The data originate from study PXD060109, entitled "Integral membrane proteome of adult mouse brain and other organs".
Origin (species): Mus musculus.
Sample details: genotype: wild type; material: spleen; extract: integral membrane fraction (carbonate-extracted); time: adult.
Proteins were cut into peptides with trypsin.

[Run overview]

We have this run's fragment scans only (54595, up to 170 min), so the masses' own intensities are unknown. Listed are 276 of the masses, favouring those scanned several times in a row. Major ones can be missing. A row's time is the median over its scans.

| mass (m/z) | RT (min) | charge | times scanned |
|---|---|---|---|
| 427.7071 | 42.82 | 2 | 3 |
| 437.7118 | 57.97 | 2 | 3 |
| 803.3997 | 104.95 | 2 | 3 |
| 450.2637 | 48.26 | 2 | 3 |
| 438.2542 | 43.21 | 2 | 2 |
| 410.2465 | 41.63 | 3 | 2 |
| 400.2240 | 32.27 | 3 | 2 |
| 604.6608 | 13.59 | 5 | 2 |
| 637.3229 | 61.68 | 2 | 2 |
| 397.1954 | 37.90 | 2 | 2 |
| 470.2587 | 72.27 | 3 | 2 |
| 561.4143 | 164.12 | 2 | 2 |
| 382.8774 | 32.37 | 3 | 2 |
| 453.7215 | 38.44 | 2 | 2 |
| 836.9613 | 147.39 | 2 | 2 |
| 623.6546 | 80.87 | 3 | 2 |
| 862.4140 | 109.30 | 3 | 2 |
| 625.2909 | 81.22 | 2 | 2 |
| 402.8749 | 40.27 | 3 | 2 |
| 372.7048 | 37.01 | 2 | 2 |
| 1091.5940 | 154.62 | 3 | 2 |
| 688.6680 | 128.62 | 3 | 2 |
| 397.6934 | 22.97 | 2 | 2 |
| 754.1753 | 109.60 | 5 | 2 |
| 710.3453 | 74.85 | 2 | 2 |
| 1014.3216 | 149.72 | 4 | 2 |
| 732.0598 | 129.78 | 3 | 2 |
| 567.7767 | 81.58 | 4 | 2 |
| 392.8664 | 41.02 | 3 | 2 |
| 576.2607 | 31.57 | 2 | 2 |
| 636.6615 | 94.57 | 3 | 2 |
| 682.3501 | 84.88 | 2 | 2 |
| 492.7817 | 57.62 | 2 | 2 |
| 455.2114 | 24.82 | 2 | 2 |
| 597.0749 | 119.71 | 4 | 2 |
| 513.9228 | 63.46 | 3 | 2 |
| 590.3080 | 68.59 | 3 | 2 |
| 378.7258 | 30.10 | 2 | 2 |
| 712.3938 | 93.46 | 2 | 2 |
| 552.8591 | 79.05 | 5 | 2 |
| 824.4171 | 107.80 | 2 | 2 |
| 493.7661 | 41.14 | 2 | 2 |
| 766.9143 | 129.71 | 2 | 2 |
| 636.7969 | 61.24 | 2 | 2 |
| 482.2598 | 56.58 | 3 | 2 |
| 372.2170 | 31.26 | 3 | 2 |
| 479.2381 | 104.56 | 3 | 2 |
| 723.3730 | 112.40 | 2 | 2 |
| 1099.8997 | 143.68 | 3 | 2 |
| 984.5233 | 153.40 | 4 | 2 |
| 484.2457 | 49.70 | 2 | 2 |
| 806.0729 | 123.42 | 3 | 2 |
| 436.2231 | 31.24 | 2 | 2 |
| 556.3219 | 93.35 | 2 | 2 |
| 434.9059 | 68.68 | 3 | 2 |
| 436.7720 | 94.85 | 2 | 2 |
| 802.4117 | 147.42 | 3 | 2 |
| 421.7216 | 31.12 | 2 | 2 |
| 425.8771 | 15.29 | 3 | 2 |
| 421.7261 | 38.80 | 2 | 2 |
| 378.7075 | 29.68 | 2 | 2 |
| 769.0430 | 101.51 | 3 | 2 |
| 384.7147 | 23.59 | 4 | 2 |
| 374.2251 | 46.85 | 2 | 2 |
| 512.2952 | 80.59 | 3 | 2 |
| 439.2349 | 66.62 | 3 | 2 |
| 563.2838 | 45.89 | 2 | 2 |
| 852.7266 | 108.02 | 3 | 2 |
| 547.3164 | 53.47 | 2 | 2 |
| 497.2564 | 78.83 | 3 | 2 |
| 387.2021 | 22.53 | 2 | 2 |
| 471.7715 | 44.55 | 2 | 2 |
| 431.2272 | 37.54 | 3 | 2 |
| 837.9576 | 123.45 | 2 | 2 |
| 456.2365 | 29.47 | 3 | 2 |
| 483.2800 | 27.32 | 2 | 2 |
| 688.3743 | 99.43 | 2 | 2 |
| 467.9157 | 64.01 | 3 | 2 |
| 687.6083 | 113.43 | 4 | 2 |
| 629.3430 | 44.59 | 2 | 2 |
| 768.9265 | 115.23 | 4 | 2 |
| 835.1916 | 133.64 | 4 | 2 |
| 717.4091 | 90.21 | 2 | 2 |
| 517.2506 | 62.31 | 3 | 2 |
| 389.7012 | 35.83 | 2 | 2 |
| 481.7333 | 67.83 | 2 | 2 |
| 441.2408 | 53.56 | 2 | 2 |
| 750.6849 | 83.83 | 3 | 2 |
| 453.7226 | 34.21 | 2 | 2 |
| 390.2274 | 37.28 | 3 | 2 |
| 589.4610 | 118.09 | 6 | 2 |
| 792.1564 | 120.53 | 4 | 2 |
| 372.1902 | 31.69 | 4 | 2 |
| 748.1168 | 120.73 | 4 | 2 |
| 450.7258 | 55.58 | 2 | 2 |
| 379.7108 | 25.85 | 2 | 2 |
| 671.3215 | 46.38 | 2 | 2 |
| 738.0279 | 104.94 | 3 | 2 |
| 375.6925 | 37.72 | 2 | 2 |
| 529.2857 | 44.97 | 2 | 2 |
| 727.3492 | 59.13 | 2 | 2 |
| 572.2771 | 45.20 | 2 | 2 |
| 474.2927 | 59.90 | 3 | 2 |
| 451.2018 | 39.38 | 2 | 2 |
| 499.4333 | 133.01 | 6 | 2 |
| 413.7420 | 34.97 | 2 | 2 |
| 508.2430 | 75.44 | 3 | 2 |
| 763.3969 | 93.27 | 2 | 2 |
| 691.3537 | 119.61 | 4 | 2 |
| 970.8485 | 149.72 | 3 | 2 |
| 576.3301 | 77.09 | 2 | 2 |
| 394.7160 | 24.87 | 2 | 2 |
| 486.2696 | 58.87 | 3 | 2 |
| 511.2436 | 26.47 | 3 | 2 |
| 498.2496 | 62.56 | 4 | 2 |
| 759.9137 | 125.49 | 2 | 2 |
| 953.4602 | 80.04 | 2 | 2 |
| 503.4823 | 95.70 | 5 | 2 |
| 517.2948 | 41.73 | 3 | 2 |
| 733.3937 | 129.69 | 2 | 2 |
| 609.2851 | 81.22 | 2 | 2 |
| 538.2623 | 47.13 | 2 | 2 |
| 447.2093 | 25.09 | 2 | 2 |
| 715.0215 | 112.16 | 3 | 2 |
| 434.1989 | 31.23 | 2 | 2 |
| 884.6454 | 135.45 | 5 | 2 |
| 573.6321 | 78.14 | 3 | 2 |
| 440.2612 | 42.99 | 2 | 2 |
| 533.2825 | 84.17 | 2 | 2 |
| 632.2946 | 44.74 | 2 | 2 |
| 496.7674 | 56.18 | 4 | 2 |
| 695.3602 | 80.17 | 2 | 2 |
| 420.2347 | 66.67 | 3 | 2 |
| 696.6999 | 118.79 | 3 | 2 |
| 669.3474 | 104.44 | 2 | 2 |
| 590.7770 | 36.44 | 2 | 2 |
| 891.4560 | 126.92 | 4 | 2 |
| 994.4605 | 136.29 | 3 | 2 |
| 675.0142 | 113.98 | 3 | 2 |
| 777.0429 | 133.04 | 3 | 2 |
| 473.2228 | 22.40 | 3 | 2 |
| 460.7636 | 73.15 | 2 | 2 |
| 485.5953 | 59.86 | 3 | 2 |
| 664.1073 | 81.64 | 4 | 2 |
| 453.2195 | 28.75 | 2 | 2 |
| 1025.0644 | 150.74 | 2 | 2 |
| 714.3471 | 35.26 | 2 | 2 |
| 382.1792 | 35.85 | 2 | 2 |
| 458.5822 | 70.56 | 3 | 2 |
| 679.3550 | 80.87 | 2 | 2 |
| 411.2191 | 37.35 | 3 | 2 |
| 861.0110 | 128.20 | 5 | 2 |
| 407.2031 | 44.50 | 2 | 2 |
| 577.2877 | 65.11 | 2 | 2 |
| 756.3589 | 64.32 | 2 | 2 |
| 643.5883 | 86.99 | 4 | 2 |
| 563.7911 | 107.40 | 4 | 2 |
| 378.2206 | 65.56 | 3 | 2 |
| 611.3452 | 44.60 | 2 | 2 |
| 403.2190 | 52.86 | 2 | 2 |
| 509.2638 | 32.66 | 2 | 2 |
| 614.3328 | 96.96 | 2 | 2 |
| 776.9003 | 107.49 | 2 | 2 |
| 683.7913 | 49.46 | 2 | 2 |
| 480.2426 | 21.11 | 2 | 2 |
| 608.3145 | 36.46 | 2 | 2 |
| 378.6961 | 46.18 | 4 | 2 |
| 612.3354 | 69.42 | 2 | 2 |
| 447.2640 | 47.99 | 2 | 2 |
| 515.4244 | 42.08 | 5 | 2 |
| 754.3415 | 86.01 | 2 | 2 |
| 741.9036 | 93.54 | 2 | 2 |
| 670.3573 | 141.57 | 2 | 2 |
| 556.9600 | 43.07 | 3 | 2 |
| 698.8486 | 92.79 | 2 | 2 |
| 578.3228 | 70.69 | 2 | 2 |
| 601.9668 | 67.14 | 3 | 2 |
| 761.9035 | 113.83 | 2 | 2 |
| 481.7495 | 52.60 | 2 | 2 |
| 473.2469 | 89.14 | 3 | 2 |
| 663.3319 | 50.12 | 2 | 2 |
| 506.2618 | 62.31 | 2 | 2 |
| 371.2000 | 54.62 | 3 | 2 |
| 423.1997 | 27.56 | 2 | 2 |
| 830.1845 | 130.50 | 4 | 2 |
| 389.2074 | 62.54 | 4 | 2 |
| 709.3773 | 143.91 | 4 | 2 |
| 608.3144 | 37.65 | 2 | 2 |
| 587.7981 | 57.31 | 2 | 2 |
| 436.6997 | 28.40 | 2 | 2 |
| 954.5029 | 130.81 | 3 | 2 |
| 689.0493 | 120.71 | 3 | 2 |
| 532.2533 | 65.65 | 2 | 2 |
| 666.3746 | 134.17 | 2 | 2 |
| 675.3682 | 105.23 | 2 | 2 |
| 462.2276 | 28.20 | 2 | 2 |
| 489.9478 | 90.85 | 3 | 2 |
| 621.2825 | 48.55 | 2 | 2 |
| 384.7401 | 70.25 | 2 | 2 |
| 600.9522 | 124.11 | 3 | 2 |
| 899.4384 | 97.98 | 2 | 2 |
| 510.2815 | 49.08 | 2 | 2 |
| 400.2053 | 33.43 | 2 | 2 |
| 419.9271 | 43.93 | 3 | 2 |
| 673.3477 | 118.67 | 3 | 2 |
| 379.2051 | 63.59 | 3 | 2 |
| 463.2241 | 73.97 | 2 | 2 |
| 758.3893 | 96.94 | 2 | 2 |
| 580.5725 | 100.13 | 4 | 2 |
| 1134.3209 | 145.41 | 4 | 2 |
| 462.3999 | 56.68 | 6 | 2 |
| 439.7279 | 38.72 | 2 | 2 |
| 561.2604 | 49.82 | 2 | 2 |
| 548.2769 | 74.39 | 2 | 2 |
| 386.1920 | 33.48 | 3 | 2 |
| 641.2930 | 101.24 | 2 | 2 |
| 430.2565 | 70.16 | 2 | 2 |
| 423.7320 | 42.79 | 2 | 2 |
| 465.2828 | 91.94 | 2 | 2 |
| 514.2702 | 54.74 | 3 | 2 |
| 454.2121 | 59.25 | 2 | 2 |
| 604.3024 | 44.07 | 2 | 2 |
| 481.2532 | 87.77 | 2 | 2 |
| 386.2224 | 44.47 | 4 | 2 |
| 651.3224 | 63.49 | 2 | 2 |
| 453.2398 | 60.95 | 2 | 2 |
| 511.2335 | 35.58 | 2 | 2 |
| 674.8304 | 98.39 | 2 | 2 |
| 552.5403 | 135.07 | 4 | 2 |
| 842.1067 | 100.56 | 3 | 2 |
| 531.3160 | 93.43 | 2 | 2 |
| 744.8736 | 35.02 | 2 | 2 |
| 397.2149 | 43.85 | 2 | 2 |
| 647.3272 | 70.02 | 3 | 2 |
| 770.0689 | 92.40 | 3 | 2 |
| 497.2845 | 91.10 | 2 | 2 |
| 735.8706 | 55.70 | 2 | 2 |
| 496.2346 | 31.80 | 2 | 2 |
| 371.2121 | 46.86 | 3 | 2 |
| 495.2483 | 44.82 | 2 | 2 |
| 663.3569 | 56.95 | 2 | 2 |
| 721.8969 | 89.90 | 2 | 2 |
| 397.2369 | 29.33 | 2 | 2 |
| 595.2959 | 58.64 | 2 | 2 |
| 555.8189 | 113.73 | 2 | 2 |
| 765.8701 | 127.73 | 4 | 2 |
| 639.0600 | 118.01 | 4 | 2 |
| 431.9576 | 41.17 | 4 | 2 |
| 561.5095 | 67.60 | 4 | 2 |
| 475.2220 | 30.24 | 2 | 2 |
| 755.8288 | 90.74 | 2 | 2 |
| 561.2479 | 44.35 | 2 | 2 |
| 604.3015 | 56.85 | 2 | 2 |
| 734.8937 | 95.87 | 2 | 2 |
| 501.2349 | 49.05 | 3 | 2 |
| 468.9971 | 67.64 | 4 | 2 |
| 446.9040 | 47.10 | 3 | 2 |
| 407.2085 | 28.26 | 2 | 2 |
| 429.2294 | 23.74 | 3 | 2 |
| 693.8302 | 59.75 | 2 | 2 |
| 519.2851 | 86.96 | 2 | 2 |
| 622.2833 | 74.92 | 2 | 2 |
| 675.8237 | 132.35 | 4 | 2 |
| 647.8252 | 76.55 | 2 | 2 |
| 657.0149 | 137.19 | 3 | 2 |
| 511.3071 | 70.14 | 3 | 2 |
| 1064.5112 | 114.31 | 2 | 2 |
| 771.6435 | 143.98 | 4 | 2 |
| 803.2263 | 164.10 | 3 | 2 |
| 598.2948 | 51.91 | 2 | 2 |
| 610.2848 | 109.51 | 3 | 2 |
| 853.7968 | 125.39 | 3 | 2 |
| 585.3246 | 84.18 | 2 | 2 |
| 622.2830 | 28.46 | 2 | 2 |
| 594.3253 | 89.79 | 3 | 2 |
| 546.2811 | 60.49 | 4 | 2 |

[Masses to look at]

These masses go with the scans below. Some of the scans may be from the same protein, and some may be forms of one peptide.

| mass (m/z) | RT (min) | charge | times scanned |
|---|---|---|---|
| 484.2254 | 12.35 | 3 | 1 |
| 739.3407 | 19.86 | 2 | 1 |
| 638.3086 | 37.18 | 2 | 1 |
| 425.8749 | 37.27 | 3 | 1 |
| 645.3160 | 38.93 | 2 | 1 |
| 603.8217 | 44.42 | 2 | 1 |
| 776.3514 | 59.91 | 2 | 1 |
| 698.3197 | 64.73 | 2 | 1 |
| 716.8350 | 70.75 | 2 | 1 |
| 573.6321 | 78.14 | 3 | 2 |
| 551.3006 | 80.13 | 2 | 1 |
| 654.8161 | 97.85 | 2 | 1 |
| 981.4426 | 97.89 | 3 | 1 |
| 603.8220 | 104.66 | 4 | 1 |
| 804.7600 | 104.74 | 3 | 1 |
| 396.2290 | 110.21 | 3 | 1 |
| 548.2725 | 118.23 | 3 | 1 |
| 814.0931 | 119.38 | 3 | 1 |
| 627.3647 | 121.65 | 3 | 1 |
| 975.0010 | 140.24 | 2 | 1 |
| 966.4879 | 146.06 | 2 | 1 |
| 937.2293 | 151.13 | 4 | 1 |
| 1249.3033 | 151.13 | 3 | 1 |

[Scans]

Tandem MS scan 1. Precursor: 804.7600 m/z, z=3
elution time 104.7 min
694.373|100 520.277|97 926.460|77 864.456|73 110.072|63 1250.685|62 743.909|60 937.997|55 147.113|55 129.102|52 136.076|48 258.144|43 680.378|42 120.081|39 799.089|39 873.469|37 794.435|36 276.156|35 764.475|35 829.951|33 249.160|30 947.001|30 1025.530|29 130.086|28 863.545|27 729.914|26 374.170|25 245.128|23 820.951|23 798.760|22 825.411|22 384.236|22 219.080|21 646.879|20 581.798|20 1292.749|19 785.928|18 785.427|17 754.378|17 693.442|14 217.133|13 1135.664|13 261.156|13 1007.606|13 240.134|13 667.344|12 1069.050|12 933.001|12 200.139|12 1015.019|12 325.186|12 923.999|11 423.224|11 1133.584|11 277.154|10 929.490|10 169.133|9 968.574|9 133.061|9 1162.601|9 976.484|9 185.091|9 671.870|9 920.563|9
Fragment ions: 110.072 -> Imm-H | 120.081 -> Imm-F | 129.102 -> y1-18 | 130.086 -> y1-17 | 147.113 -> y1 | 200.139 -> a2 | 217.133 -> internal-FP-28 | 245.128 -> internal-FP | 258.144 -> y2-18 | 276.156 -> y2 | 374.170 -> internal-PFE | 384.236 -> b3 | 423.224 -> y3 | 520.277 -> y4 | 581.798 -> y10^2 | 667.344 -> y5 | 693.442 -> b6 | 694.373 -> b13^2 | 743.909 -> b14^2 | 754.378 -> y6 | 764.475 -> b7 | 785.427 -> b15-18^2 | 785.928 -> b15-17^2 | 794.435 -> b15^2 | 798.760 -> prec-18^3 | 799.089 -> prec-17^3 | 820.951 -> b16-18^2 | 825.411 -> y7 | 829.951 -> b16^2 | 863.545 -> b8 | 864.456 -> b17-18^2 | 873.469 -> b17^2 | 920.563 -> b9 | 926.460 -> y8 | 937.997 -> b18-18^2 | 947.001 -> b18^2 | 1007.606 -> b10 | 1015.019 -> y19^2 | 1025.530 -> y9 | 1133.584 -> b21^2 | 1135.664 -> b11 | 1250.685 -> b12
Likeliest peptide: NLRPVLAVGSQDHVTASFPFEK
Conf.: 99%
Protein: Integrin alpha-D (Itgad, Q3V0T4)

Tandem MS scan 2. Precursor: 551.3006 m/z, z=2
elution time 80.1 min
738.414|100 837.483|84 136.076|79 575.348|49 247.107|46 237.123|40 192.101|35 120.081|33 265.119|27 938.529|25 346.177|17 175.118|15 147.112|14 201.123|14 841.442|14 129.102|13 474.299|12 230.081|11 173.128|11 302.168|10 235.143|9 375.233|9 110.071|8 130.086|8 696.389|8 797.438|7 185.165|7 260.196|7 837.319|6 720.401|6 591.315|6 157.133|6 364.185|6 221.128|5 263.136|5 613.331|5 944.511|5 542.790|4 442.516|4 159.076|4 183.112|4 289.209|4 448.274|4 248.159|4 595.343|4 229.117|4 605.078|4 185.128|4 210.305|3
Fragment ions: 136.076 -> Imm-Y | 173.128 -> internal-TV-28 | 175.118 -> y1 | 183.112 -> internal-TV-18 | 201.123 -> internal-TV | 235.143 -> internal-VY-28 | 237.123 -> a2 | 247.107 -> b2-18 | 263.136 -> internal-VY | 265.119 -> b2 | 346.177 -> b3-18 | 364.185 -> b3 | 375.233 -> y3 | 474.299 -> y4 | 542.790 -> prec-17^2 | 575.348 -> y5 | 720.401 -> y6-18 | 738.414 -> y6 | 837.483 -> y7 | 938.529 -> y8
Likeliest peptide: YTVYTVISR
Conf.: 99%
Protein: Integrin alpha-D (Itgad, Q3V0T4)
Probably mixed in: ASFTTFTVTK/2 at m/z 551.79, with 147.112 -> y1 | 159.076 -> b2 | 248.159 -> y2 | 448.274 -> y4 | 595.343 -> y5 | 696.389 -> y6 | 797.438 -> y7 | 944.511 -> y8

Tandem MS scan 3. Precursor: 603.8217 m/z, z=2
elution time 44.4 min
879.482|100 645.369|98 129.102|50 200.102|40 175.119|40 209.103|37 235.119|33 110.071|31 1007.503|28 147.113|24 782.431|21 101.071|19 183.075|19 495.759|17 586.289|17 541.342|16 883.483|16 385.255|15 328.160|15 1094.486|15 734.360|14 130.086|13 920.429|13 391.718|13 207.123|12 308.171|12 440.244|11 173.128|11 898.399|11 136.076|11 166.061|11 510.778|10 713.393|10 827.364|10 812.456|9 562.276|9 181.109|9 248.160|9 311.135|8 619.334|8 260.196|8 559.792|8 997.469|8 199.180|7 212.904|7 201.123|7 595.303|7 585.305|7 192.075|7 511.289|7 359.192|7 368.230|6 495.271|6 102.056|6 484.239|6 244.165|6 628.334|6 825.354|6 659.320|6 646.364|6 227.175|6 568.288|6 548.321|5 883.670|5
Fragment ions: 101.071 -> Imm-Q | 110.071 -> Imm-H | 136.076 -> Imm-Y | 175.119 -> y1 | 183.075 -> b2-17 | 200.102 -> b2 | 207.123 -> internal-PH-28 | 235.119 -> internal-PH | 311.135 -> b3-17 | 328.160 -> b3 | 368.230 -> y3-17 | 385.255 -> y3 | 391.718 -> y6^2 | 440.244 -> y7^2 | 495.759 -> y8-17^2 | 548.321 -> y4 | 559.792 -> y9-17^2 | 562.276 -> b5 | 595.303 -> prec-17^2 | 645.369 -> y5 | 659.320 -> b6 | 782.431 -> y6 | 879.482 -> y7
Likeliest peptide: AQQPHPYPLR
Conf.: 99%
Protein: Integrin alpha-D (Itgad, Q3V0T4)

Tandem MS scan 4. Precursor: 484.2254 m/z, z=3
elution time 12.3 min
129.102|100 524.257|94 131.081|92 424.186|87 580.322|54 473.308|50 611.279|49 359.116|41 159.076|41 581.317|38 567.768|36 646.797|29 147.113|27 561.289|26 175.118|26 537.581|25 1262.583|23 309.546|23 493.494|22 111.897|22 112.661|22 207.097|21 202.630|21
Fragment ions: 129.102 -> y1-18 | 131.081 -> a2 | 147.113 -> y1 | 159.076 -> b2 | 359.116 -> internal-EN[Deamidated]N | 524.257 -> y9^2 | 561.289 -> y5 | 567.768 -> y10^2 | 611.279 -> y11^2 | 646.797 -> y12^2
Likeliest peptide: ASASSEN[Deamidated]NKPETSK
Conf.: 50%
Other contenders: ASASSENN[Deamidated]KPETSK 40%
Protein: Integrin alpha-D (Itgad, Q3V0T4)

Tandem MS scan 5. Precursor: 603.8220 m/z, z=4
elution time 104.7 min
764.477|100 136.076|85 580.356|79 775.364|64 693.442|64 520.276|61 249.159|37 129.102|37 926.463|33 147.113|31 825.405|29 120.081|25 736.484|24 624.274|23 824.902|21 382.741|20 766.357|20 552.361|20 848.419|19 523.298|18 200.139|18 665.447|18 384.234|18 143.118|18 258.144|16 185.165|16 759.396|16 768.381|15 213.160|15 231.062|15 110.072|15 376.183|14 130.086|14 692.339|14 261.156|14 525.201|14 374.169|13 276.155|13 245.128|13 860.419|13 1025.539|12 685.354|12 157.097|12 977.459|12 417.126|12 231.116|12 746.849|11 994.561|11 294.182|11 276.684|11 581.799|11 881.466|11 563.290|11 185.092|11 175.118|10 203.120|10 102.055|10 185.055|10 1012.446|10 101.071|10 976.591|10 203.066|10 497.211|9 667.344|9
The same neutral mass as scan 1, at another charge and at about the same time. The peaks in common include scan 1's y1, y2, y4, y5, y7, y8, y9 and y10^2.
Fragment ions: 101.071 -> Imm-Q | 102.055 -> Imm-E | 110.072 -> Imm-H | 120.081 -> Imm-F | 129.102 -> y1-18 | 130.086 -> y1-17 | 147.113 -> y1 | 157.097 -> internal-VG | 185.165 -> internal-VL-28 | 200.139 -> a2 | 213.160 -> internal-VL | 245.128 -> internal-FP | 258.144 -> y2-18 | 276.155 -> y2 | 374.169 -> internal-PFE | 382.741 -> b7^2 | 384.234 -> b3 | 520.276 -> y4 | 552.361 -> a5 | 580.356 -> b5 | 581.799 -> y10^2 | 665.447 -> a6 | 667.344 -> y5 | 693.442 -> b6 | 736.484 -> a7 | 746.849 -> y13^2 | 764.477 -> b7 | 766.357 -> y14-18^2 | 775.364 -> y14^2 | 824.902 -> y15^2 | 825.405 -> y7 | 860.419 -> y16^2 | 926.463 -> y8 | 1025.539 -> y9
Likeliest peptide: NLRPVLAVGSQDHVTASFPFEK
Conf.: 99%
Protein: Integrin alpha-D (Itgad, Q3V0T4)

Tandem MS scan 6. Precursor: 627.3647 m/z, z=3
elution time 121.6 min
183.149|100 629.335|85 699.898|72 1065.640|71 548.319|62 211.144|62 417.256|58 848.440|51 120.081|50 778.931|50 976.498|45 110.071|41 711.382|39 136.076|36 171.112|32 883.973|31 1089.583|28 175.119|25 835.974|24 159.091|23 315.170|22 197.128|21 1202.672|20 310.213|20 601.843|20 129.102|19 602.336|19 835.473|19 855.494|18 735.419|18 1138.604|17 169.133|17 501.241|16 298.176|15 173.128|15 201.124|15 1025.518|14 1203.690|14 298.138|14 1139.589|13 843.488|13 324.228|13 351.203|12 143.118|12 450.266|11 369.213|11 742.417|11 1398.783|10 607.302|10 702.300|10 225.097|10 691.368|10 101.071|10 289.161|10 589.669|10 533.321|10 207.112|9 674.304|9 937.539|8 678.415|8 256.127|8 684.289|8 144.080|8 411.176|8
Fragment ions: 101.071 -> Imm-Q | 110.071 -> Imm-H | 136.076 -> Imm-Y | 169.133 -> internal-PV-28 | 173.128 -> internal-LS-28 | 175.119 -> y1 | 183.149 -> a2 | 197.128 -> internal-PV | 201.124 -> internal-LS | 211.144 -> b2 | 256.127 -> internal-SAP | 298.176 -> internal-PLS | 310.213 -> internal-PVL | 324.228 -> b3 | 369.213 -> internal-PLSA | 548.319 -> y4 | 589.669 -> y15^3 | 601.843 -> y9^2 | 678.415 -> b7 | 699.898 -> y11^2 | 711.382 -> y5 | 735.419 -> y12^2 | 778.931 -> y13^2 | 835.473 -> y14^2 | 835.974 -> y14^2 13C | 848.440 -> y6 | 976.498 -> y7 | 1089.583 -> y8 | 1202.672 -> y9 | 1398.783 -> y11
Likeliest peptide: LPLSAPVLLQHYPLYR
Conf.: 99%
Protein: Metallophosphoesterase 1 (Mppe1, Q80XL7)

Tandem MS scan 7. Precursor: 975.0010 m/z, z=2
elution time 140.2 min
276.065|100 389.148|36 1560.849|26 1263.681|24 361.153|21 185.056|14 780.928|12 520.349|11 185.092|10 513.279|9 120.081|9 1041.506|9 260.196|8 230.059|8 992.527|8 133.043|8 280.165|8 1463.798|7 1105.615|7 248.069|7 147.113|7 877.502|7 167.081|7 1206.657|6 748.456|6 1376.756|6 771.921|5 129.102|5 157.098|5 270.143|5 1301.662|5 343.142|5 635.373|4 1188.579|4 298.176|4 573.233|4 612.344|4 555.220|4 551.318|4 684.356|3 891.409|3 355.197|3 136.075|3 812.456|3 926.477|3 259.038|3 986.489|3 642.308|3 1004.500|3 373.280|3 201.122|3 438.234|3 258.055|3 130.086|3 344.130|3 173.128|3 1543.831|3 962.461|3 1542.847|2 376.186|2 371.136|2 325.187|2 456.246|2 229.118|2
Fragment ions: 120.081 -> Imm-F | 129.102 -> y1-18 | 130.086 -> y1-17 | 133.043 -> a1 | 147.113 -> y1 | 157.098 -> internal-PS-28 | 167.081 -> internal-PS-18 | 173.128 -> internal-SL-28 | 185.092 -> internal-PS | 201.122 -> internal-SL | 229.118 -> internal-DI | 248.069 -> a2 | 258.055 -> b2-18 | 260.196 -> y2 | 276.065 -> b2 | 280.165 -> internal-IPS-18 | 298.176 -> internal-IPS | 355.197 -> internal-PSLG | 361.153 -> a3 | 371.136 -> b3-18 | 373.280 -> y3 | 376.186 -> internal-LDF | 389.148 -> b3 | 456.246 -> internal-PSLGT | 520.349 -> y4 | 555.220 -> b5-18 | 573.233 -> b5 | 635.373 -> y5 | 748.456 -> y6 | 771.921 -> y14-18^2 | 780.928 -> y14^2 | 877.502 -> y7 | 992.527 -> y8 | 1105.615 -> y9 | 1206.657 -> y10 | 1263.681 -> y11 | 1376.756 -> y12 | 1463.798 -> y13 | 1542.847 -> y14-18 | 1543.831 -> y14-17 | 1560.849 -> y14
Likeliest peptide: C[Carbamidomethyl]DIPSLGTLDELDFILK
Conf.: 99%
Protein: Integrin alpha-D (Itgad, Q3V0T4)

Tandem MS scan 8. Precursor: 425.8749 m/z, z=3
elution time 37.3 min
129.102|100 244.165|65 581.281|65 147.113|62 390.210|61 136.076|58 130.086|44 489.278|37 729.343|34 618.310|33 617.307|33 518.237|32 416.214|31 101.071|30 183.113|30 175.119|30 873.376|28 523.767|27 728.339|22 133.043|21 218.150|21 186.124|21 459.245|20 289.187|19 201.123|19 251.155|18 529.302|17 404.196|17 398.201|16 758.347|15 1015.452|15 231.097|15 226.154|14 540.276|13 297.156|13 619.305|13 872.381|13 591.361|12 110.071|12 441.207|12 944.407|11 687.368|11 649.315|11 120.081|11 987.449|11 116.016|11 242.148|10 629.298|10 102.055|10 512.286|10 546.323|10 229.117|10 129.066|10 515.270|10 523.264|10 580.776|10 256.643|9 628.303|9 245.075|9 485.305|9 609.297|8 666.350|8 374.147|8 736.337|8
Fragment ions: 101.071 -> Imm-Q | 133.043 -> Imm-C(cam) | 175.119 -> y1 | 390.210 -> y3 | 441.207 -> b5 | 489.278 -> y4 | 512.286 -> a6 | 540.276 -> b6 | 609.297 -> b7-18 | 649.315 -> y5 | 736.337 -> y6
Likeliest peptide: SPAQGVSC[Carbamidomethyl]VSQR
Conf.: 90%
Protein: Integrin alpha-D (Itgad, Q3V0T4)

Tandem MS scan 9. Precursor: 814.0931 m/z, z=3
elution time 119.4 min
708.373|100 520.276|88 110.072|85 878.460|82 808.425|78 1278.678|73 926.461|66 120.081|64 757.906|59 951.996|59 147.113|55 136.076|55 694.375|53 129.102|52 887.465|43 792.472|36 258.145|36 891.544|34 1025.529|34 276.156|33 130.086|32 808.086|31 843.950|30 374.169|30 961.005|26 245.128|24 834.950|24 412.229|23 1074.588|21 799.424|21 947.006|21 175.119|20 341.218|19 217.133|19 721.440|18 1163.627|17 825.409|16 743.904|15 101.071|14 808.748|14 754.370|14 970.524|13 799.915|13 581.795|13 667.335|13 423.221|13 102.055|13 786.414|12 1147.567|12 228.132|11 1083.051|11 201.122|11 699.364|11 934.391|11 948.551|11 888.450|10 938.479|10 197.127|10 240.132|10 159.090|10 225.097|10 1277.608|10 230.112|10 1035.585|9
Relative to scan 5, this peptide measures about 28.00 Da heavier. Shared peaks include that scan's y1, y2, y4, y5, y7, y8, y9 and y10^2. Moved by the same mass: that scan's b3 to 412.229, b6 to 721.440, b7 to 792.472.
Fragment ions: 101.071 -> Imm-Q | 102.055 -> Imm-E | 110.072 -> Imm-H | 120.081 -> Imm-F | 129.102 -> y1-18 | 130.086 -> y1-17 | 147.113 -> y1 | 197.127 -> internal-PV | 201.122 -> internal-VT | 217.133 -> internal-FP-28 | 228.132 -> a2 | 245.128 -> internal-FP | 258.145 -> y2-18 | 276.156 -> y2 | 341.218 -> internal-LAVG | 374.169 -> internal-PFE | 412.229 -> b3 | 423.221 -> y3 | 520.276 -> y4 | 581.795 -> y10^2 | 667.335 -> y5 | 699.364 -> b13-18^2 | 708.373 -> b13^2 | 721.440 -> b6 | 754.370 -> y6 | 757.906 -> b14^2 | 792.472 -> b7 | 799.424 -> b15-18^2 | 799.915 -> b15-17^2 | 808.086 -> prec-18^3 | 808.425 -> b15^2 | 825.409 -> y7 | 834.950 -> b16-18^2 | 843.950 -> b16^2 | 878.460 -> b17-18^2 | 887.465 -> b17^2 | 891.544 -> b8 | 926.461 -> y8 | 948.551 -> b9 | 951.996 -> b18-18^2 | 961.005 -> b18^2 | 1025.529 -> y9 | 1035.585 -> b10 | 1083.051 -> b20^2 | 1147.567 -> b21^2 | 1277.608 -> y11 | 1278.678 -> b12
Likeliest peptide: [Formyl]-NLRPVLAVGSQDHVTASFPFEK
Conf.: 70%
Other contenders: other 30%
Protein: Integrin alpha-D (Itgad, Q3V0T4), if the peptide is right

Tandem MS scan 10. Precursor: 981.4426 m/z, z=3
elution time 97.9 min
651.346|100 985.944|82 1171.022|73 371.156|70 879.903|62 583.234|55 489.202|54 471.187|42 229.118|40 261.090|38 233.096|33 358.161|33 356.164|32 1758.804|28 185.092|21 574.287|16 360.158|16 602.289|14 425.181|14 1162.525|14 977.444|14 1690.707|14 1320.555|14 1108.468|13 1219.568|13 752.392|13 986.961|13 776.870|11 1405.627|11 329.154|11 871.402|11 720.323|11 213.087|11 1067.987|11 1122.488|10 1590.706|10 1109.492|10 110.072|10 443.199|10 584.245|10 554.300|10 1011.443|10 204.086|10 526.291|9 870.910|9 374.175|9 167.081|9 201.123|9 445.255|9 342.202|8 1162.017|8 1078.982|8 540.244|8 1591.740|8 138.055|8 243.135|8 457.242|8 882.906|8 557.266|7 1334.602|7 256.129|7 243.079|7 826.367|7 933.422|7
Fragment ions: 110.072 -> Imm-H | 167.081 -> internal-PS-18 | 185.092 -> internal-PS | 201.123 -> internal-LD-28 | 213.087 -> internal-DP | 229.118 -> internal-LD | 233.096 -> a2 | 243.079 -> b2-18 | 256.129 -> internal-PSA | 261.090 -> b2 | 342.202 -> internal-LDL | 356.164 -> b3-18 | 360.158 -> internal-MLD | 371.156 -> internal-PSAD | 374.175 -> b3 | 445.255 -> internal-PPHL | 457.242 -> y4 | 471.187 -> b4-18 | 489.202 -> b4 | 540.244 -> internal-PAGQAD | 554.300 -> y5 | 574.287 -> a5 | 583.234 -> internal-PSADPD | 602.289 -> b5 | 651.346 -> y6 | 752.392 -> y7 | 870.910 -> y17-18^2 | 871.402 -> y17-17^2 | 879.903 -> y17^2 | 977.444 -> y19-17^2 | 985.944 -> y19^2 | 1078.982 -> y21^2 | 1122.488 -> y22^2 | 1162.017 -> y23-18^2 | 1162.525 -> y23-17^2 | 1171.022 -> y23^2 | 1219.568 -> y11 | 1334.602 -> y12 | 1405.627 -> y13 | 1590.706 -> y15 | 1758.804 -> y17
Likeliest peptide: EMLDLPSADPDPAGQADSNHETPPHLTS
Conf.: 99%
Protein: Integrin alpha-D (Itgad, Q3V0T4)

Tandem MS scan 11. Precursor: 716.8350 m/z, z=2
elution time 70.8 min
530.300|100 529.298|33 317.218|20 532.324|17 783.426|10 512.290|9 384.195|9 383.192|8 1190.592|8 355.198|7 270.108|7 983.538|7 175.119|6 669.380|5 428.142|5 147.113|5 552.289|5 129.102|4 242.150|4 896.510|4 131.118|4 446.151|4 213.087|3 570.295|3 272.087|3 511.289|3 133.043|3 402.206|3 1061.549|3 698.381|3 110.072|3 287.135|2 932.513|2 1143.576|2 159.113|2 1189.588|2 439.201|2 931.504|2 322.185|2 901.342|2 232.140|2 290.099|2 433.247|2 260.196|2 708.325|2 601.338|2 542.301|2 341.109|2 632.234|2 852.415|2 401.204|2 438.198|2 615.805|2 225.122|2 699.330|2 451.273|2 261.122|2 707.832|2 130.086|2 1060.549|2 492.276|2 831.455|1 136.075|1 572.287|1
Fragment ions: 110.072 -> Imm-H | 133.043 -> Imm-C(cam) | 175.119 -> y1 | 272.087 -> b3-18 | 290.099 -> b3 | 322.185 -> y2 | 492.276 -> y8^2 | 532.324 -> y4 | 572.287 -> y9^2 | 615.805 -> y10^2 | 632.234 -> b6-18 | 669.380 -> y5 | 707.832 -> prec-18^2 | 708.325 -> prec-17^2 | 783.426 -> y6 | 896.510 -> y7 | 901.342 -> b8 | 983.538 -> y8 | 1143.576 -> y9
Likeliest peptide: [Formyl]-SSSC[Carbamidomethyl]SINHPIFR
Conf.: 60%
Other contenders: S[Formyl]SSC[Carbamidomethyl]SINHPIFR 15%; SS[Formyl]SC[Carbamidomethyl]SINHPIFR 15%
Protein: Integrin alpha-D (Itgad, Q3V0T4)

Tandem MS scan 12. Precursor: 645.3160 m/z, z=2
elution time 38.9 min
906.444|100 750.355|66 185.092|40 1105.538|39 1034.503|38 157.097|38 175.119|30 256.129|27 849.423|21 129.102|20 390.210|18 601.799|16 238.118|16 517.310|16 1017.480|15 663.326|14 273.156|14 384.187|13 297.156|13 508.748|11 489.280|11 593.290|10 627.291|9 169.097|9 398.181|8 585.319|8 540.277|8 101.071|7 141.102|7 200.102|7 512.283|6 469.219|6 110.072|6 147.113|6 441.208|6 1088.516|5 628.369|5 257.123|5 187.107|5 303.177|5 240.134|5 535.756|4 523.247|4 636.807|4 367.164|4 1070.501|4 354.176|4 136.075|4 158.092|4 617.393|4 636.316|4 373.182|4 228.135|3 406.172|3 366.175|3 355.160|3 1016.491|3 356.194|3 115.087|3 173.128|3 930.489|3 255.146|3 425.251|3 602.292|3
Relative to scan 8, the neutral mass is about 14.01 Da heavier. Recurring here: that scan's b5, b6, y1, y3 and y4. Moved by the same mass: scan 8's y5 to 663.326, y6 to 750.355.
Fragment ions: 101.071 -> Imm-Q | 141.102 -> internal-PA-28 | 157.097 -> a2 | 158.092 -> y1-17 | 169.097 -> internal-PA | 175.119 -> y1 | 185.092 -> b2 | 187.107 -> internal-VS | 200.102 -> internal-AQ | 228.135 -> a3 | 238.118 -> b3-18 | 256.129 -> b3 | 257.123 -> internal-AQG | 297.156 -> internal-PAQ | 303.177 -> y2 | 354.176 -> internal-PAQG | 356.194 -> a4 | 366.175 -> b4-18 | 367.164 -> b4-17 | 373.182 -> y3-17 | 384.187 -> b4 | 390.210 -> y3 | 441.208 -> b5 | 489.280 -> y4 | 508.748 -> y9-18^2 | 512.283 -> a6 | 523.247 -> b6-17 | 540.277 -> b6 | 593.290 -> y11-17^2 | 601.799 -> y11^2 | 636.316 -> prec-18^2 | 636.807 -> prec-17^2 | 663.326 -> y5 | 750.355 -> y6 | 849.423 -> y7 | 906.444 -> y8 | 1016.491 -> y9-18 | 1017.480 -> y9-17 | 1034.503 -> y9 | 1088.516 -> y10-17 | 1105.538 -> y10
Likeliest peptide: SPAQGVSC[Propionamide]VSQR
Conf.: 90%
Protein: Integrin alpha-D (Itgad, Q3V0T4)

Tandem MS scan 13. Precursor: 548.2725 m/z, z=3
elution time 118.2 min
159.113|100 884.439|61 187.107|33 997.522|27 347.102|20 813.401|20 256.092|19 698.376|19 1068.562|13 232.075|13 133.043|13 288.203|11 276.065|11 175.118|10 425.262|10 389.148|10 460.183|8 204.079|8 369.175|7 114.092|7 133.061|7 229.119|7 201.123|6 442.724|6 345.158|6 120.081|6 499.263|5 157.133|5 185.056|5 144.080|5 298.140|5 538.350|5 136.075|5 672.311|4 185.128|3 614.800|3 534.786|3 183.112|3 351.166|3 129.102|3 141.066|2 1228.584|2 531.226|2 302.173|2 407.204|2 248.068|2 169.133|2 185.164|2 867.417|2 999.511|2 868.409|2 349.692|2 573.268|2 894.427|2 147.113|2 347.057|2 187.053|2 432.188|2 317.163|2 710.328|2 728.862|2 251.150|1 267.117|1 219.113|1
Fragment ions: 133.043 -> Imm-C(cam) | 157.133 -> internal-AI-28 | 159.113 -> a2 | 175.118 -> y1 | 185.128 -> internal-AI | 187.107 -> b2 | 201.123 -> internal-LD-28 | 204.079 -> internal-C[Carbamidomethyl]A-28 | 229.119 -> internal-LD | 232.075 -> internal-C[Carbamidomethyl]A | 248.068 -> internal-DC[Carbamidomethyl]-28 | 251.150 -> internal-LH | 276.065 -> internal-DC[Carbamidomethyl] | 288.203 -> y2 | 345.158 -> internal-C[Carbamidomethyl]AI | 347.102 -> internal-DC[Carbamidomethyl]A | 349.692 -> y5^2 | 389.148 -> internal-LDC[Carbamidomethyl] | 407.204 -> y6^2 | 425.262 -> y3 | 442.724 -> y7^2 | 460.183 -> internal-LDC[Carbamidomethyl]A | 499.263 -> y8^2 | 534.786 -> y9^2 | 538.350 -> y4 | 614.800 -> y10^2 | 672.311 -> y11^2 | 698.376 -> y5 | 728.862 -> y12^2 | 813.401 -> y6 | 867.417 -> y7-17 | 884.439 -> y7 | 997.522 -> y8 | 1068.562 -> y9 | 1228.584 -> y10
Likeliest peptide: SVLDC[Carbamidomethyl]AIADC[Carbamidomethyl]LHLR
Conf.: 99%
Protein: Integrin alpha-D (Itgad, Q3V0T4)

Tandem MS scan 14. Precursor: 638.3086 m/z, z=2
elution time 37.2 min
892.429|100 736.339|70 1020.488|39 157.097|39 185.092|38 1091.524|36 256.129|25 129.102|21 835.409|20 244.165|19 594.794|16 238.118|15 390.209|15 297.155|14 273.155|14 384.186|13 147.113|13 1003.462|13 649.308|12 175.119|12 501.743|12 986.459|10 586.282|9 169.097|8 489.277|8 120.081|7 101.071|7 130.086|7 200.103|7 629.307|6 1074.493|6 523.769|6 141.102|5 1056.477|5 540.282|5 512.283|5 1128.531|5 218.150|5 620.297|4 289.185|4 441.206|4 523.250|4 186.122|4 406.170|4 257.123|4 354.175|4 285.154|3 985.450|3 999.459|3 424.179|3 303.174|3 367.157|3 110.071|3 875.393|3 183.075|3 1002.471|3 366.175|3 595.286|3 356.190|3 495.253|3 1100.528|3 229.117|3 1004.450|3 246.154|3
The same neutral mass as scan 8, in a different charge state and at about the same time. Recurring here: that scan's b5, b6, y1, y3, y4, y5 and y6.
Fragment ions: 101.071 -> Imm-Q | 141.102 -> internal-PA-28 | 157.097 -> a2 | 169.097 -> internal-PA | 175.119 -> y1 | 185.092 -> b2 | 200.103 -> internal-AQ | 238.118 -> b3-18 | 256.129 -> b3 | 257.123 -> internal-AQG | 285.154 -> internal-QGV | 297.155 -> internal-PAQ | 303.174 -> y2 | 354.175 -> internal-PAQG | 356.190 -> a4 | 366.175 -> b4-18 | 367.157 -> b4-17 | 384.186 -> b4 | 390.209 -> y3 | 424.179 -> b5-17 | 441.206 -> b5 | 489.277 -> y4 | 501.743 -> y9-18^2 | 512.283 -> a6 | 523.250 -> b6-17 | 540.282 -> b6 | 586.282 -> y11-17^2 | 594.794 -> y11^2 | 629.307 -> prec-18^2 | 649.308 -> y5 | 736.339 -> y6 | 835.409 -> y7 | 892.429 -> y8 | 1002.471 -> y9-18 | 1003.462 -> y9-17 | 1020.488 -> y9 | 1074.493 -> y10-17 | 1091.524 -> y10
Likeliest peptide: SPAQGVSC[Carbamidomethyl]VSQR
Conf.: 99%
Protein: Integrin alpha-D (Itgad, Q3V0T4)

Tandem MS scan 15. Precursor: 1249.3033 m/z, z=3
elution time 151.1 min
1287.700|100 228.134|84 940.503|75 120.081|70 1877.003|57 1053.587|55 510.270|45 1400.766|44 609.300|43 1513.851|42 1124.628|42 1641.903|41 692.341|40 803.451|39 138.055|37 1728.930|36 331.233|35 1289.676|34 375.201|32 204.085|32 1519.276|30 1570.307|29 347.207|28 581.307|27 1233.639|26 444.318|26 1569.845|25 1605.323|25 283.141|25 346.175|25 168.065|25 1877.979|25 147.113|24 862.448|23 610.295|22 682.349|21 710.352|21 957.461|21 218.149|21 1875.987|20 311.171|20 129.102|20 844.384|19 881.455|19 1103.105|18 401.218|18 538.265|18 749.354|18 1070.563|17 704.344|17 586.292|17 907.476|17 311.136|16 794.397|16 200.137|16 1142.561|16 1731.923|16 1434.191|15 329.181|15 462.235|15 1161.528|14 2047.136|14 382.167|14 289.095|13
Fragment ions: 120.081 -> Imm-F | 129.102 -> y1-18 | 147.113 -> y1 | 200.137 -> a3 | 218.149 -> y2 | 228.134 -> b3 | 283.141 -> internal-FY-28 | 289.095 -> internal-C[Carbamidomethyl]Q | 311.136 -> internal-FY | 329.181 -> internal-SAAV | 331.233 -> y3 | 347.207 -> a4 | 375.201 -> b4 | 444.318 -> y4 | 510.270 -> a5 | 538.265 -> b5 | 581.307 -> a6 | 609.300 -> b6 | 682.349 -> a7 | 692.341 -> b7-18 | 710.352 -> b7 | 749.354 -> b8-18 | 803.451 -> y7 | 862.448 -> b9-18 | 940.503 -> y8 | 1053.587 -> y9 | 1124.628 -> y10 | 1287.700 -> y11 | 1289.676 -> y24^2 | 1400.766 -> y12 | 1513.851 -> y13 | 1641.903 -> y15 | 1728.930 -> y16 | 1875.987 -> y17
Likeliest peptide: GGLFYATGLC[Carbamidomethyl]QLC[Carbamidomethyl]TSAAVFSGALIYAIHTEEILAK
Conf.: 99%
Protein: Epithelial membrane protein 3 (Emp3, O35912)

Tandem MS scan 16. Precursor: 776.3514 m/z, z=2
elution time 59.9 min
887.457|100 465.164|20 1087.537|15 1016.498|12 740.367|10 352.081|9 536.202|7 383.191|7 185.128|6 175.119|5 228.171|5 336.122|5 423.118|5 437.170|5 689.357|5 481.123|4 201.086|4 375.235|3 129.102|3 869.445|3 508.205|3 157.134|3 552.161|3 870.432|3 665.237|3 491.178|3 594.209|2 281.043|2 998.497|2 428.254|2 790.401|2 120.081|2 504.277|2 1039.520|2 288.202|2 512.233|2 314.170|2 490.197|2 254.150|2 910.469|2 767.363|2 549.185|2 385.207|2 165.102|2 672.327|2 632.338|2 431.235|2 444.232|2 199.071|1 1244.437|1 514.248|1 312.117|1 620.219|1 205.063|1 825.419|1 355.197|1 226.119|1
Fragment ions: 157.134 -> a2 | 175.119 -> y1 | 185.128 -> b2 | 201.086 -> internal-EA | 281.043 -> internal-C[Trioxidation]E | 288.202 -> y2 | 336.122 -> b3 | 352.081 -> internal-AC[Trioxidation]E | 375.235 -> y3 | 423.118 -> internal-AC[Trioxidation]EA | 437.170 -> a4 | 444.232 -> y8^2 | 465.164 -> b4 | 481.123 -> internal-C[Trioxidation]EAE | 504.277 -> y4 | 508.205 -> a5 | 536.202 -> b5 | 632.338 -> y5 | 665.237 -> b6 | 672.327 -> y6-17 | 689.357 -> y6 | 790.401 -> y7 | 869.445 -> y8-18 | 870.432 -> y8-17 | 887.457 -> y8 | 998.497 -> y9-18 | 1016.498 -> y9 | 1087.537 -> y10
Likeliest peptide: LAC[Trioxidation]EAEPTGQESLR
Conf.: 90%
Protein: Integrin alpha-D (Itgad, Q3V0T4)

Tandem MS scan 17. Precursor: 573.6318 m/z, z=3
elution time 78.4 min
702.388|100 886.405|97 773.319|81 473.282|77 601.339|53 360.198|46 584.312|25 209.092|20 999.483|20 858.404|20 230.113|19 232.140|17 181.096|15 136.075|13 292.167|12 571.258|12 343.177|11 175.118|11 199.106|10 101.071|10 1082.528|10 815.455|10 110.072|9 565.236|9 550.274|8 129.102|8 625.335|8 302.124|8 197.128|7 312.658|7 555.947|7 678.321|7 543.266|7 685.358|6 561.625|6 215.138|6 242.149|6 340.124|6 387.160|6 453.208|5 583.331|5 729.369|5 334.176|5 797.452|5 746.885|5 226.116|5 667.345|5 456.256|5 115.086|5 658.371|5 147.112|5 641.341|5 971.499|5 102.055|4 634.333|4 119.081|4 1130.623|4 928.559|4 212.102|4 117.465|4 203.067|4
Fragment ions: 101.071 -> Imm-Q | 102.055 -> a1 | 110.072 -> Imm-H | 175.118 -> y1 | 197.128 -> internal-LT-18 | 199.106 -> a2 | 203.067 -> internal-SD | 209.092 -> b2-18 | 212.102 -> internal-TQ-18 | 215.138 -> internal-LT | 226.116 -> internal-PQ | 230.113 -> internal-TQ | 232.140 -> y2 | 242.149 -> internal-QI | 340.124 -> internal-HSD | 360.198 -> y3 | 387.160 -> b7-18^2 | 453.208 -> internal-HSDL | 456.256 -> y4-17 | 473.282 -> y4 | 565.236 -> internal-PQHSD | 571.258 -> b5-18 | 584.312 -> y5-17 | 601.339 -> y5 | 625.335 -> y11-18^2 | 678.321 -> internal-PQHSDL | 685.358 -> y6-17 | 702.388 -> y6 | 773.319 -> b7-18 | 886.405 -> b8-18 | 928.559 -> y8 | 999.483 -> b9-18 | 1130.623 -> y10
Likeliest peptide: EPPQHSDLLTQIQGR
Conf.: 99%
Protein: Integrin alpha-D (Itgad, Q3V0T4)

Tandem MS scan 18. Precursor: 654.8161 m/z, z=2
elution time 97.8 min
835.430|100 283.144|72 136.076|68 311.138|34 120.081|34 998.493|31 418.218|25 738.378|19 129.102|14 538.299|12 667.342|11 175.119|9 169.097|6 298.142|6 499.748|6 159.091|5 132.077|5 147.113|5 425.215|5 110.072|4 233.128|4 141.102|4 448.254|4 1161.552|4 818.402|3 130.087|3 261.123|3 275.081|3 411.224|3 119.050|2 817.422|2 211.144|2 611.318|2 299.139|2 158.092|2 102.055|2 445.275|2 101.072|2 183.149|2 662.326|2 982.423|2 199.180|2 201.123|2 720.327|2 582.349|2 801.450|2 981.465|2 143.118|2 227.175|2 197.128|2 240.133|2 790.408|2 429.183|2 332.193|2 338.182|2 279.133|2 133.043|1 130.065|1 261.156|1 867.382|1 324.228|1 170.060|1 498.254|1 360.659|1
Fragment ions: 102.055 -> Imm-E | 120.081 -> Imm-F | 136.076 -> Imm-Y | 141.102 -> internal-PA-28 | 158.092 -> y1-17 | 169.097 -> internal-PA | 175.119 -> y1 | 201.123 -> internal-LS | 233.128 -> internal-YP-28 | 261.123 -> internal-YP | 283.144 -> a2 | 298.142 -> internal-PAE | 311.138 -> b2 | 338.182 -> y2 | 411.224 -> internal-PAEL | 418.218 -> y7^2 | 425.215 -> y3 | 498.254 -> internal-PAELS | 499.748 -> y8^2 | 538.299 -> y4 | 667.342 -> y5 | 738.378 -> y6 | 817.422 -> y7-18 | 818.402 -> y7-17 | 835.430 -> y7 | 981.465 -> y8-17 | 998.493 -> y8 | 1161.552 -> y9
Likeliest peptide: FYYPAELSYR
Conf.: 99%
Protein: Integrin alpha-D (Itgad, Q3V0T4)

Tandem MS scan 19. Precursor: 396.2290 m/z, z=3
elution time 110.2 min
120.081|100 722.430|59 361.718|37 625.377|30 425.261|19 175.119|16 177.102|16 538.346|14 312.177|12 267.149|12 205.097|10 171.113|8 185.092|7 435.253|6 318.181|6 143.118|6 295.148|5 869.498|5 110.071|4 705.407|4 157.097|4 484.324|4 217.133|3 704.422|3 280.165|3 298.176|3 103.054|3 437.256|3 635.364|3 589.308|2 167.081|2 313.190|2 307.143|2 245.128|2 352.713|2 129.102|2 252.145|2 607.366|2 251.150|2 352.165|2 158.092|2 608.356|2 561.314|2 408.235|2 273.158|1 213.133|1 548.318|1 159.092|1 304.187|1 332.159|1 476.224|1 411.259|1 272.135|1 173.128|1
Fragment ions: 120.081 -> Imm-F | 129.102 -> y1-18 | 143.118 -> a2 | 171.113 -> b2 | 177.102 -> internal-GF-28 | 205.097 -> internal-GF | 318.181 -> b3 | 352.165 -> internal-GFF | 361.718 -> y5^2 | 435.253 -> y6^2 | 705.407 -> y5-17 | 722.430 -> y5 | 869.498 -> y6
Likeliest peptide: LGFFKRQYK
Conf.: 85%
Other contenders: other 15%
Protein: Integrin alpha-D (Itgad, Q3V0T4) (or a close relative)

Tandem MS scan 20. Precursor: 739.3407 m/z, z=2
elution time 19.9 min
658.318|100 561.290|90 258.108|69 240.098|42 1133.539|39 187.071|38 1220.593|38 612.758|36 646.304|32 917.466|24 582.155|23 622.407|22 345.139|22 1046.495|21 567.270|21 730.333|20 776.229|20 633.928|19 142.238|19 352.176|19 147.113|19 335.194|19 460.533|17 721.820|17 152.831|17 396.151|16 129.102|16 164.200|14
Fragment ions: 129.102 -> y1-18 | 147.113 -> y1 | 187.071 -> b2 | 240.098 -> b3-18 | 258.108 -> b3 | 335.194 -> y3 | 345.139 -> b4 | 561.290 -> y5 | 567.270 -> y10^2 | 646.304 -> y12^2 | 730.333 -> prec-18^2 | 917.466 -> y8 | 1046.495 -> y9 | 1133.539 -> y10 | 1220.593 -> y11
Likeliest peptide: [Formyl]-ASASSENNKPETSK
Conf.: 70%
Other contenders: AS[Formyl]ASSENNKPETSK 15%
Protein: Integrin alpha-D (Itgad, Q3V0T4)

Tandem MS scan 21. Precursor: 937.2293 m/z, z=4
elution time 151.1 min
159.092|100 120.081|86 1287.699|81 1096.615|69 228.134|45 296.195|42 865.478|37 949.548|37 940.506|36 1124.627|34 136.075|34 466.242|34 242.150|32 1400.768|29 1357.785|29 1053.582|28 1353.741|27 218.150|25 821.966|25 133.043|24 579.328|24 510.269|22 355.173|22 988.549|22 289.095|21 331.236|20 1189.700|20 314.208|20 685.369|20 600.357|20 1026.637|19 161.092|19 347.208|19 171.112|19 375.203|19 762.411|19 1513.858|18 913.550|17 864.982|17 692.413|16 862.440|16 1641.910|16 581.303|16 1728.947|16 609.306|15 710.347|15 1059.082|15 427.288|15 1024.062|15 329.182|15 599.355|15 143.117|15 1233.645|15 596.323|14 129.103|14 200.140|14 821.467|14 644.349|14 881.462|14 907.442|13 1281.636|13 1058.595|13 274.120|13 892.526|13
The same neutral mass as scan 15, in a different charge state and at about the same time. Shared peaks include that scan's y8, y9, y10, y11, y12, y13, y15 and y16.
Fragment ions: 120.081 -> Imm-F | 129.103 -> y1-18 | 133.043 -> Imm-C(cam) | 136.075 -> Imm-Y | 143.117 -> internal-GL-28 | 171.112 -> internal-GL | 200.140 -> a3 | 218.150 -> y2 | 228.134 -> b3 | 242.150 -> internal-QL | 274.120 -> internal-LC[Carbamidomethyl] | 289.095 -> internal-C[Carbamidomethyl]Q | 314.208 -> y3-17 | 329.182 -> internal-SAAV | 331.236 -> y3 | 347.208 -> a4 | 375.203 -> b4 | 427.288 -> y4-17 | 581.303 -> a6 | 609.306 -> b6 | 644.349 -> y11^2 | 685.369 -> y6-17 | 710.347 -> b7 | 821.467 -> y15^2 | 821.966 -> y15^2 13C | 862.440 -> b9-18 | 864.982 -> y16^2 | 940.506 -> y8 | 1053.582 -> y9 | 1059.082 -> y20^2 | 1124.627 -> y10 | 1281.636 -> b12 | 1287.699 -> y11 | 1400.768 -> y12 | 1513.858 -> y13 | 1641.910 -> y15 | 1728.947 -> y16
Likeliest peptide: GGLFYATGLC[Carbamidomethyl]QLC[Carbamidomethyl]TSAAVFSGALIYAIHTEEILAK
Conf.: 90%
Protein: Epithelial membrane protein 3 (Emp3, O35912)

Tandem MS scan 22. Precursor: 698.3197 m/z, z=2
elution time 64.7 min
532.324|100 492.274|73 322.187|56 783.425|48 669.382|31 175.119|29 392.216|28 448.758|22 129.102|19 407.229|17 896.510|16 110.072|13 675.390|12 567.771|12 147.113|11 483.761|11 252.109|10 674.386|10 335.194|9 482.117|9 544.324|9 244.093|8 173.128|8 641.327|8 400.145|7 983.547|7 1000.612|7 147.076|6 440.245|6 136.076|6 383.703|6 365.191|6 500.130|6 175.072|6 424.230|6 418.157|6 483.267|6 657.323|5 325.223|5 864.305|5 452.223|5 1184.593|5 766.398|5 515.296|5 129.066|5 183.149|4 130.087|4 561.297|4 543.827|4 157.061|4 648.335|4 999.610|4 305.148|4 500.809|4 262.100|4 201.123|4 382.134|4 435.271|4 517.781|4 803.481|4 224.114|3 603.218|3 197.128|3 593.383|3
Fragment ions: 110.072 -> Imm-H | 147.076 -> a2 | 157.061 -> b2-18 | 173.128 -> internal-SI-28 | 175.072 -> b2 | 175.119 -> y1 | 201.123 -> internal-SI | 224.114 -> internal-NH-28 | 244.093 -> b3-18 | 252.109 -> internal-NH | 262.100 -> b3 | 322.187 -> y2 | 365.191 -> internal-INH | 383.703 -> y6-17^2 | 392.216 -> y6^2 | 435.271 -> y3 | 440.245 -> y7-17^2 | 448.758 -> y7^2 | 452.223 -> internal-SINH | 482.117 -> b5-18 | 483.267 -> y8-18^2 | 483.761 -> y8-17^2 | 492.274 -> y8^2 | 500.130 -> b5 | 515.296 -> y4-17 | 532.324 -> y4 | 567.771 -> y9^2 | 669.382 -> y5 | 766.398 -> y6-17 | 783.425 -> y6 | 896.510 -> y7 | 983.547 -> y8
Likeliest peptide: SSSC[Trioxidation]SINHPIFR
Conf.: 90%
Protein: Integrin alpha-D (Itgad, Q3V0T4)

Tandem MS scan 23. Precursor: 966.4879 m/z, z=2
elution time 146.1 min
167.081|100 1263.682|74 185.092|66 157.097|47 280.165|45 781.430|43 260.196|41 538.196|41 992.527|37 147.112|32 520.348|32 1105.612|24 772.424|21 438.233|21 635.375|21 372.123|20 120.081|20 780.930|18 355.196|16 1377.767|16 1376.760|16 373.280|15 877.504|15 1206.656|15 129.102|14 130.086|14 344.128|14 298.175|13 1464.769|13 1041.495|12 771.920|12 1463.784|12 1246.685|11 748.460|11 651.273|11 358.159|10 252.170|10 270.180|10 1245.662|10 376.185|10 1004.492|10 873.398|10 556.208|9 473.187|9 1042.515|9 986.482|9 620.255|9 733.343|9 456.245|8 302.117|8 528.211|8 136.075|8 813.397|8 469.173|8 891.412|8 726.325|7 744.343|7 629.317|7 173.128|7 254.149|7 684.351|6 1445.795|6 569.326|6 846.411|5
Relative to scan 7, this peptide measures about 17.03 Da lighter. Recurring here: scan 7's y7, y8, y9, y10, y11, y12, y13 and y14^2. Shifted by that mass: that scan's b3 to 372.123, b5 to 556.208.
Fragment ions: 120.081 -> Imm-F | 129.102 -> y1-18 | 130.086 -> y1-17 | 147.112 -> y1 | 157.097 -> internal-PS-28 | 167.081 -> internal-PS-18 | 185.092 -> internal-PS | 260.196 -> y2 | 280.165 -> internal-IPS-18 | 298.175 -> internal-IPS | 344.128 -> a3 | 355.196 -> internal-PSLG | 358.159 -> internal-LDE | 372.123 -> b3 | 373.280 -> y3 | 376.185 -> internal-LDF | 456.245 -> internal-PSLGT | 469.173 -> b4 | 473.187 -> internal-DELD | 520.348 -> y4 | 528.211 -> a5 | 538.196 -> b5-18 | 556.208 -> b5 | 569.326 -> internal-PSLGTL | 635.375 -> y5 | 651.273 -> b6-18 | 748.460 -> y6 | 771.920 -> y14-18^2 | 772.424 -> y14-17^2 | 780.930 -> y14^2 | 877.504 -> y7 | 992.527 -> y8 | 1105.612 -> y9 | 1206.656 -> y10 | 1245.662 -> y11-18 | 1263.682 -> y11 | 1376.760 -> y12 | 1377.767 -> y12 13C | 1445.795 -> y13-18 | 1463.784 -> y13
Likeliest peptide: C[Pyro-carbamidomethyl]DIPSLGTLDELDFILK
Conf.: 70%
Other contenders: other 30%
Protein: Integrin alpha-D (Itgad, Q3V0T4), if the peptide is right

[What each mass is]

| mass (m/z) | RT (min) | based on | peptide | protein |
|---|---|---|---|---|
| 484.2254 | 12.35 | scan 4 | ASASSEN[Deamidated]NKPETSK (site uncertain) | Itgad |
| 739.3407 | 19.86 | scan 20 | [Formyl]-ASASSENNKPETSK (site uncertain) | Itgad |
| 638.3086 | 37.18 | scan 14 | SPAQGVSC[Carbamidomethyl]VSQR | Itgad |
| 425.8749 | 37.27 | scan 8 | SPAQGVSC[Carbamidomethyl]VSQR | Itgad |
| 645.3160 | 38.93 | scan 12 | SPAQGVSC[Propionamide]VSQR | Itgad |
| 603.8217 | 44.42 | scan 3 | AQQPHPYPLR | Itgad |
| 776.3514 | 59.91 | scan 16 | LAC[Trioxidation]EAEPTGQESLR | Itgad |
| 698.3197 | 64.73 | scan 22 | SSSC[Trioxidation]SINHPIFR | Itgad |
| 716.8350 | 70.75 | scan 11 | [Formyl]-SSSC[Carbamidomethyl]SINHPIFR (site uncertain) | Itgad |
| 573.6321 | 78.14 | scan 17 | EPPQHSDLLTQIQGR | Itgad |
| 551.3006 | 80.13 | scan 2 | YTVYTVISR | Itgad |
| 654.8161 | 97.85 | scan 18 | FYYPAELSYR | Itgad |
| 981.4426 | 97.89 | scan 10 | EMLDLPSADPDPAGQADSNHETPPHLTS | Itgad |
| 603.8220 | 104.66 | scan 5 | NLRPVLAVGSQDHVTASFPFEK | Itgad |
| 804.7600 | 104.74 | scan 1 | NLRPVLAVGSQDHVTASFPFEK | Itgad |
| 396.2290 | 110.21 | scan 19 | LGFFKRQYK | Itgad (or a close relative) |
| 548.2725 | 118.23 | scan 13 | SVLDC[Carbamidomethyl]AIADC[Carbamidomethyl]LHLR | Itgad |
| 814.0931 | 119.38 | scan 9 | [Formyl]-NLRPVLAVGSQDHVTASFPFEK (uncertain) | Itgad, if the peptide is right |
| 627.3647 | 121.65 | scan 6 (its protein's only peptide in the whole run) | LPLSAPVLLQHYPLYR | Mppe1 (rests on one peptide) |
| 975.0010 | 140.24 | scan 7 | C[Carbamidomethyl]DIPSLGTLDELDFILK | Itgad |
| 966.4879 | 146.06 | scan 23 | C[Pyro-carbamidomethyl]DIPSLGTLDELDFILK (uncertain) | Itgad, if the peptide is right |
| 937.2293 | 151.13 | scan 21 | GGLFYATGLC[Carbamidomethyl]QLC[Carbamidomethyl]TSAAVFSGALIYAIHTEEILAK | Emp3 |
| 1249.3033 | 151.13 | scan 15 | GGLFYATGLC[Carbamidomethyl]QLC[Carbamidomethyl]TSAAVFSGALIYAIHTEEILAK | Emp3 |

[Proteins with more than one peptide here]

- Scans 1, 2, 3, 4, 5, 7, 8, 10, 11, 12, 13, 14, 16, 17, 18, 19, 20 and 22: 13 peptides of Integrin alpha-D (Itgad, Q3V0T4). These scans cover residues 753-774, 826-835, 840-875, 902-915, 926-934, 993-1050 and 1132-1168 of its 1168 residues. 1 of the peptides could also come from a close relative. Scans 9 and 23 may belong here too.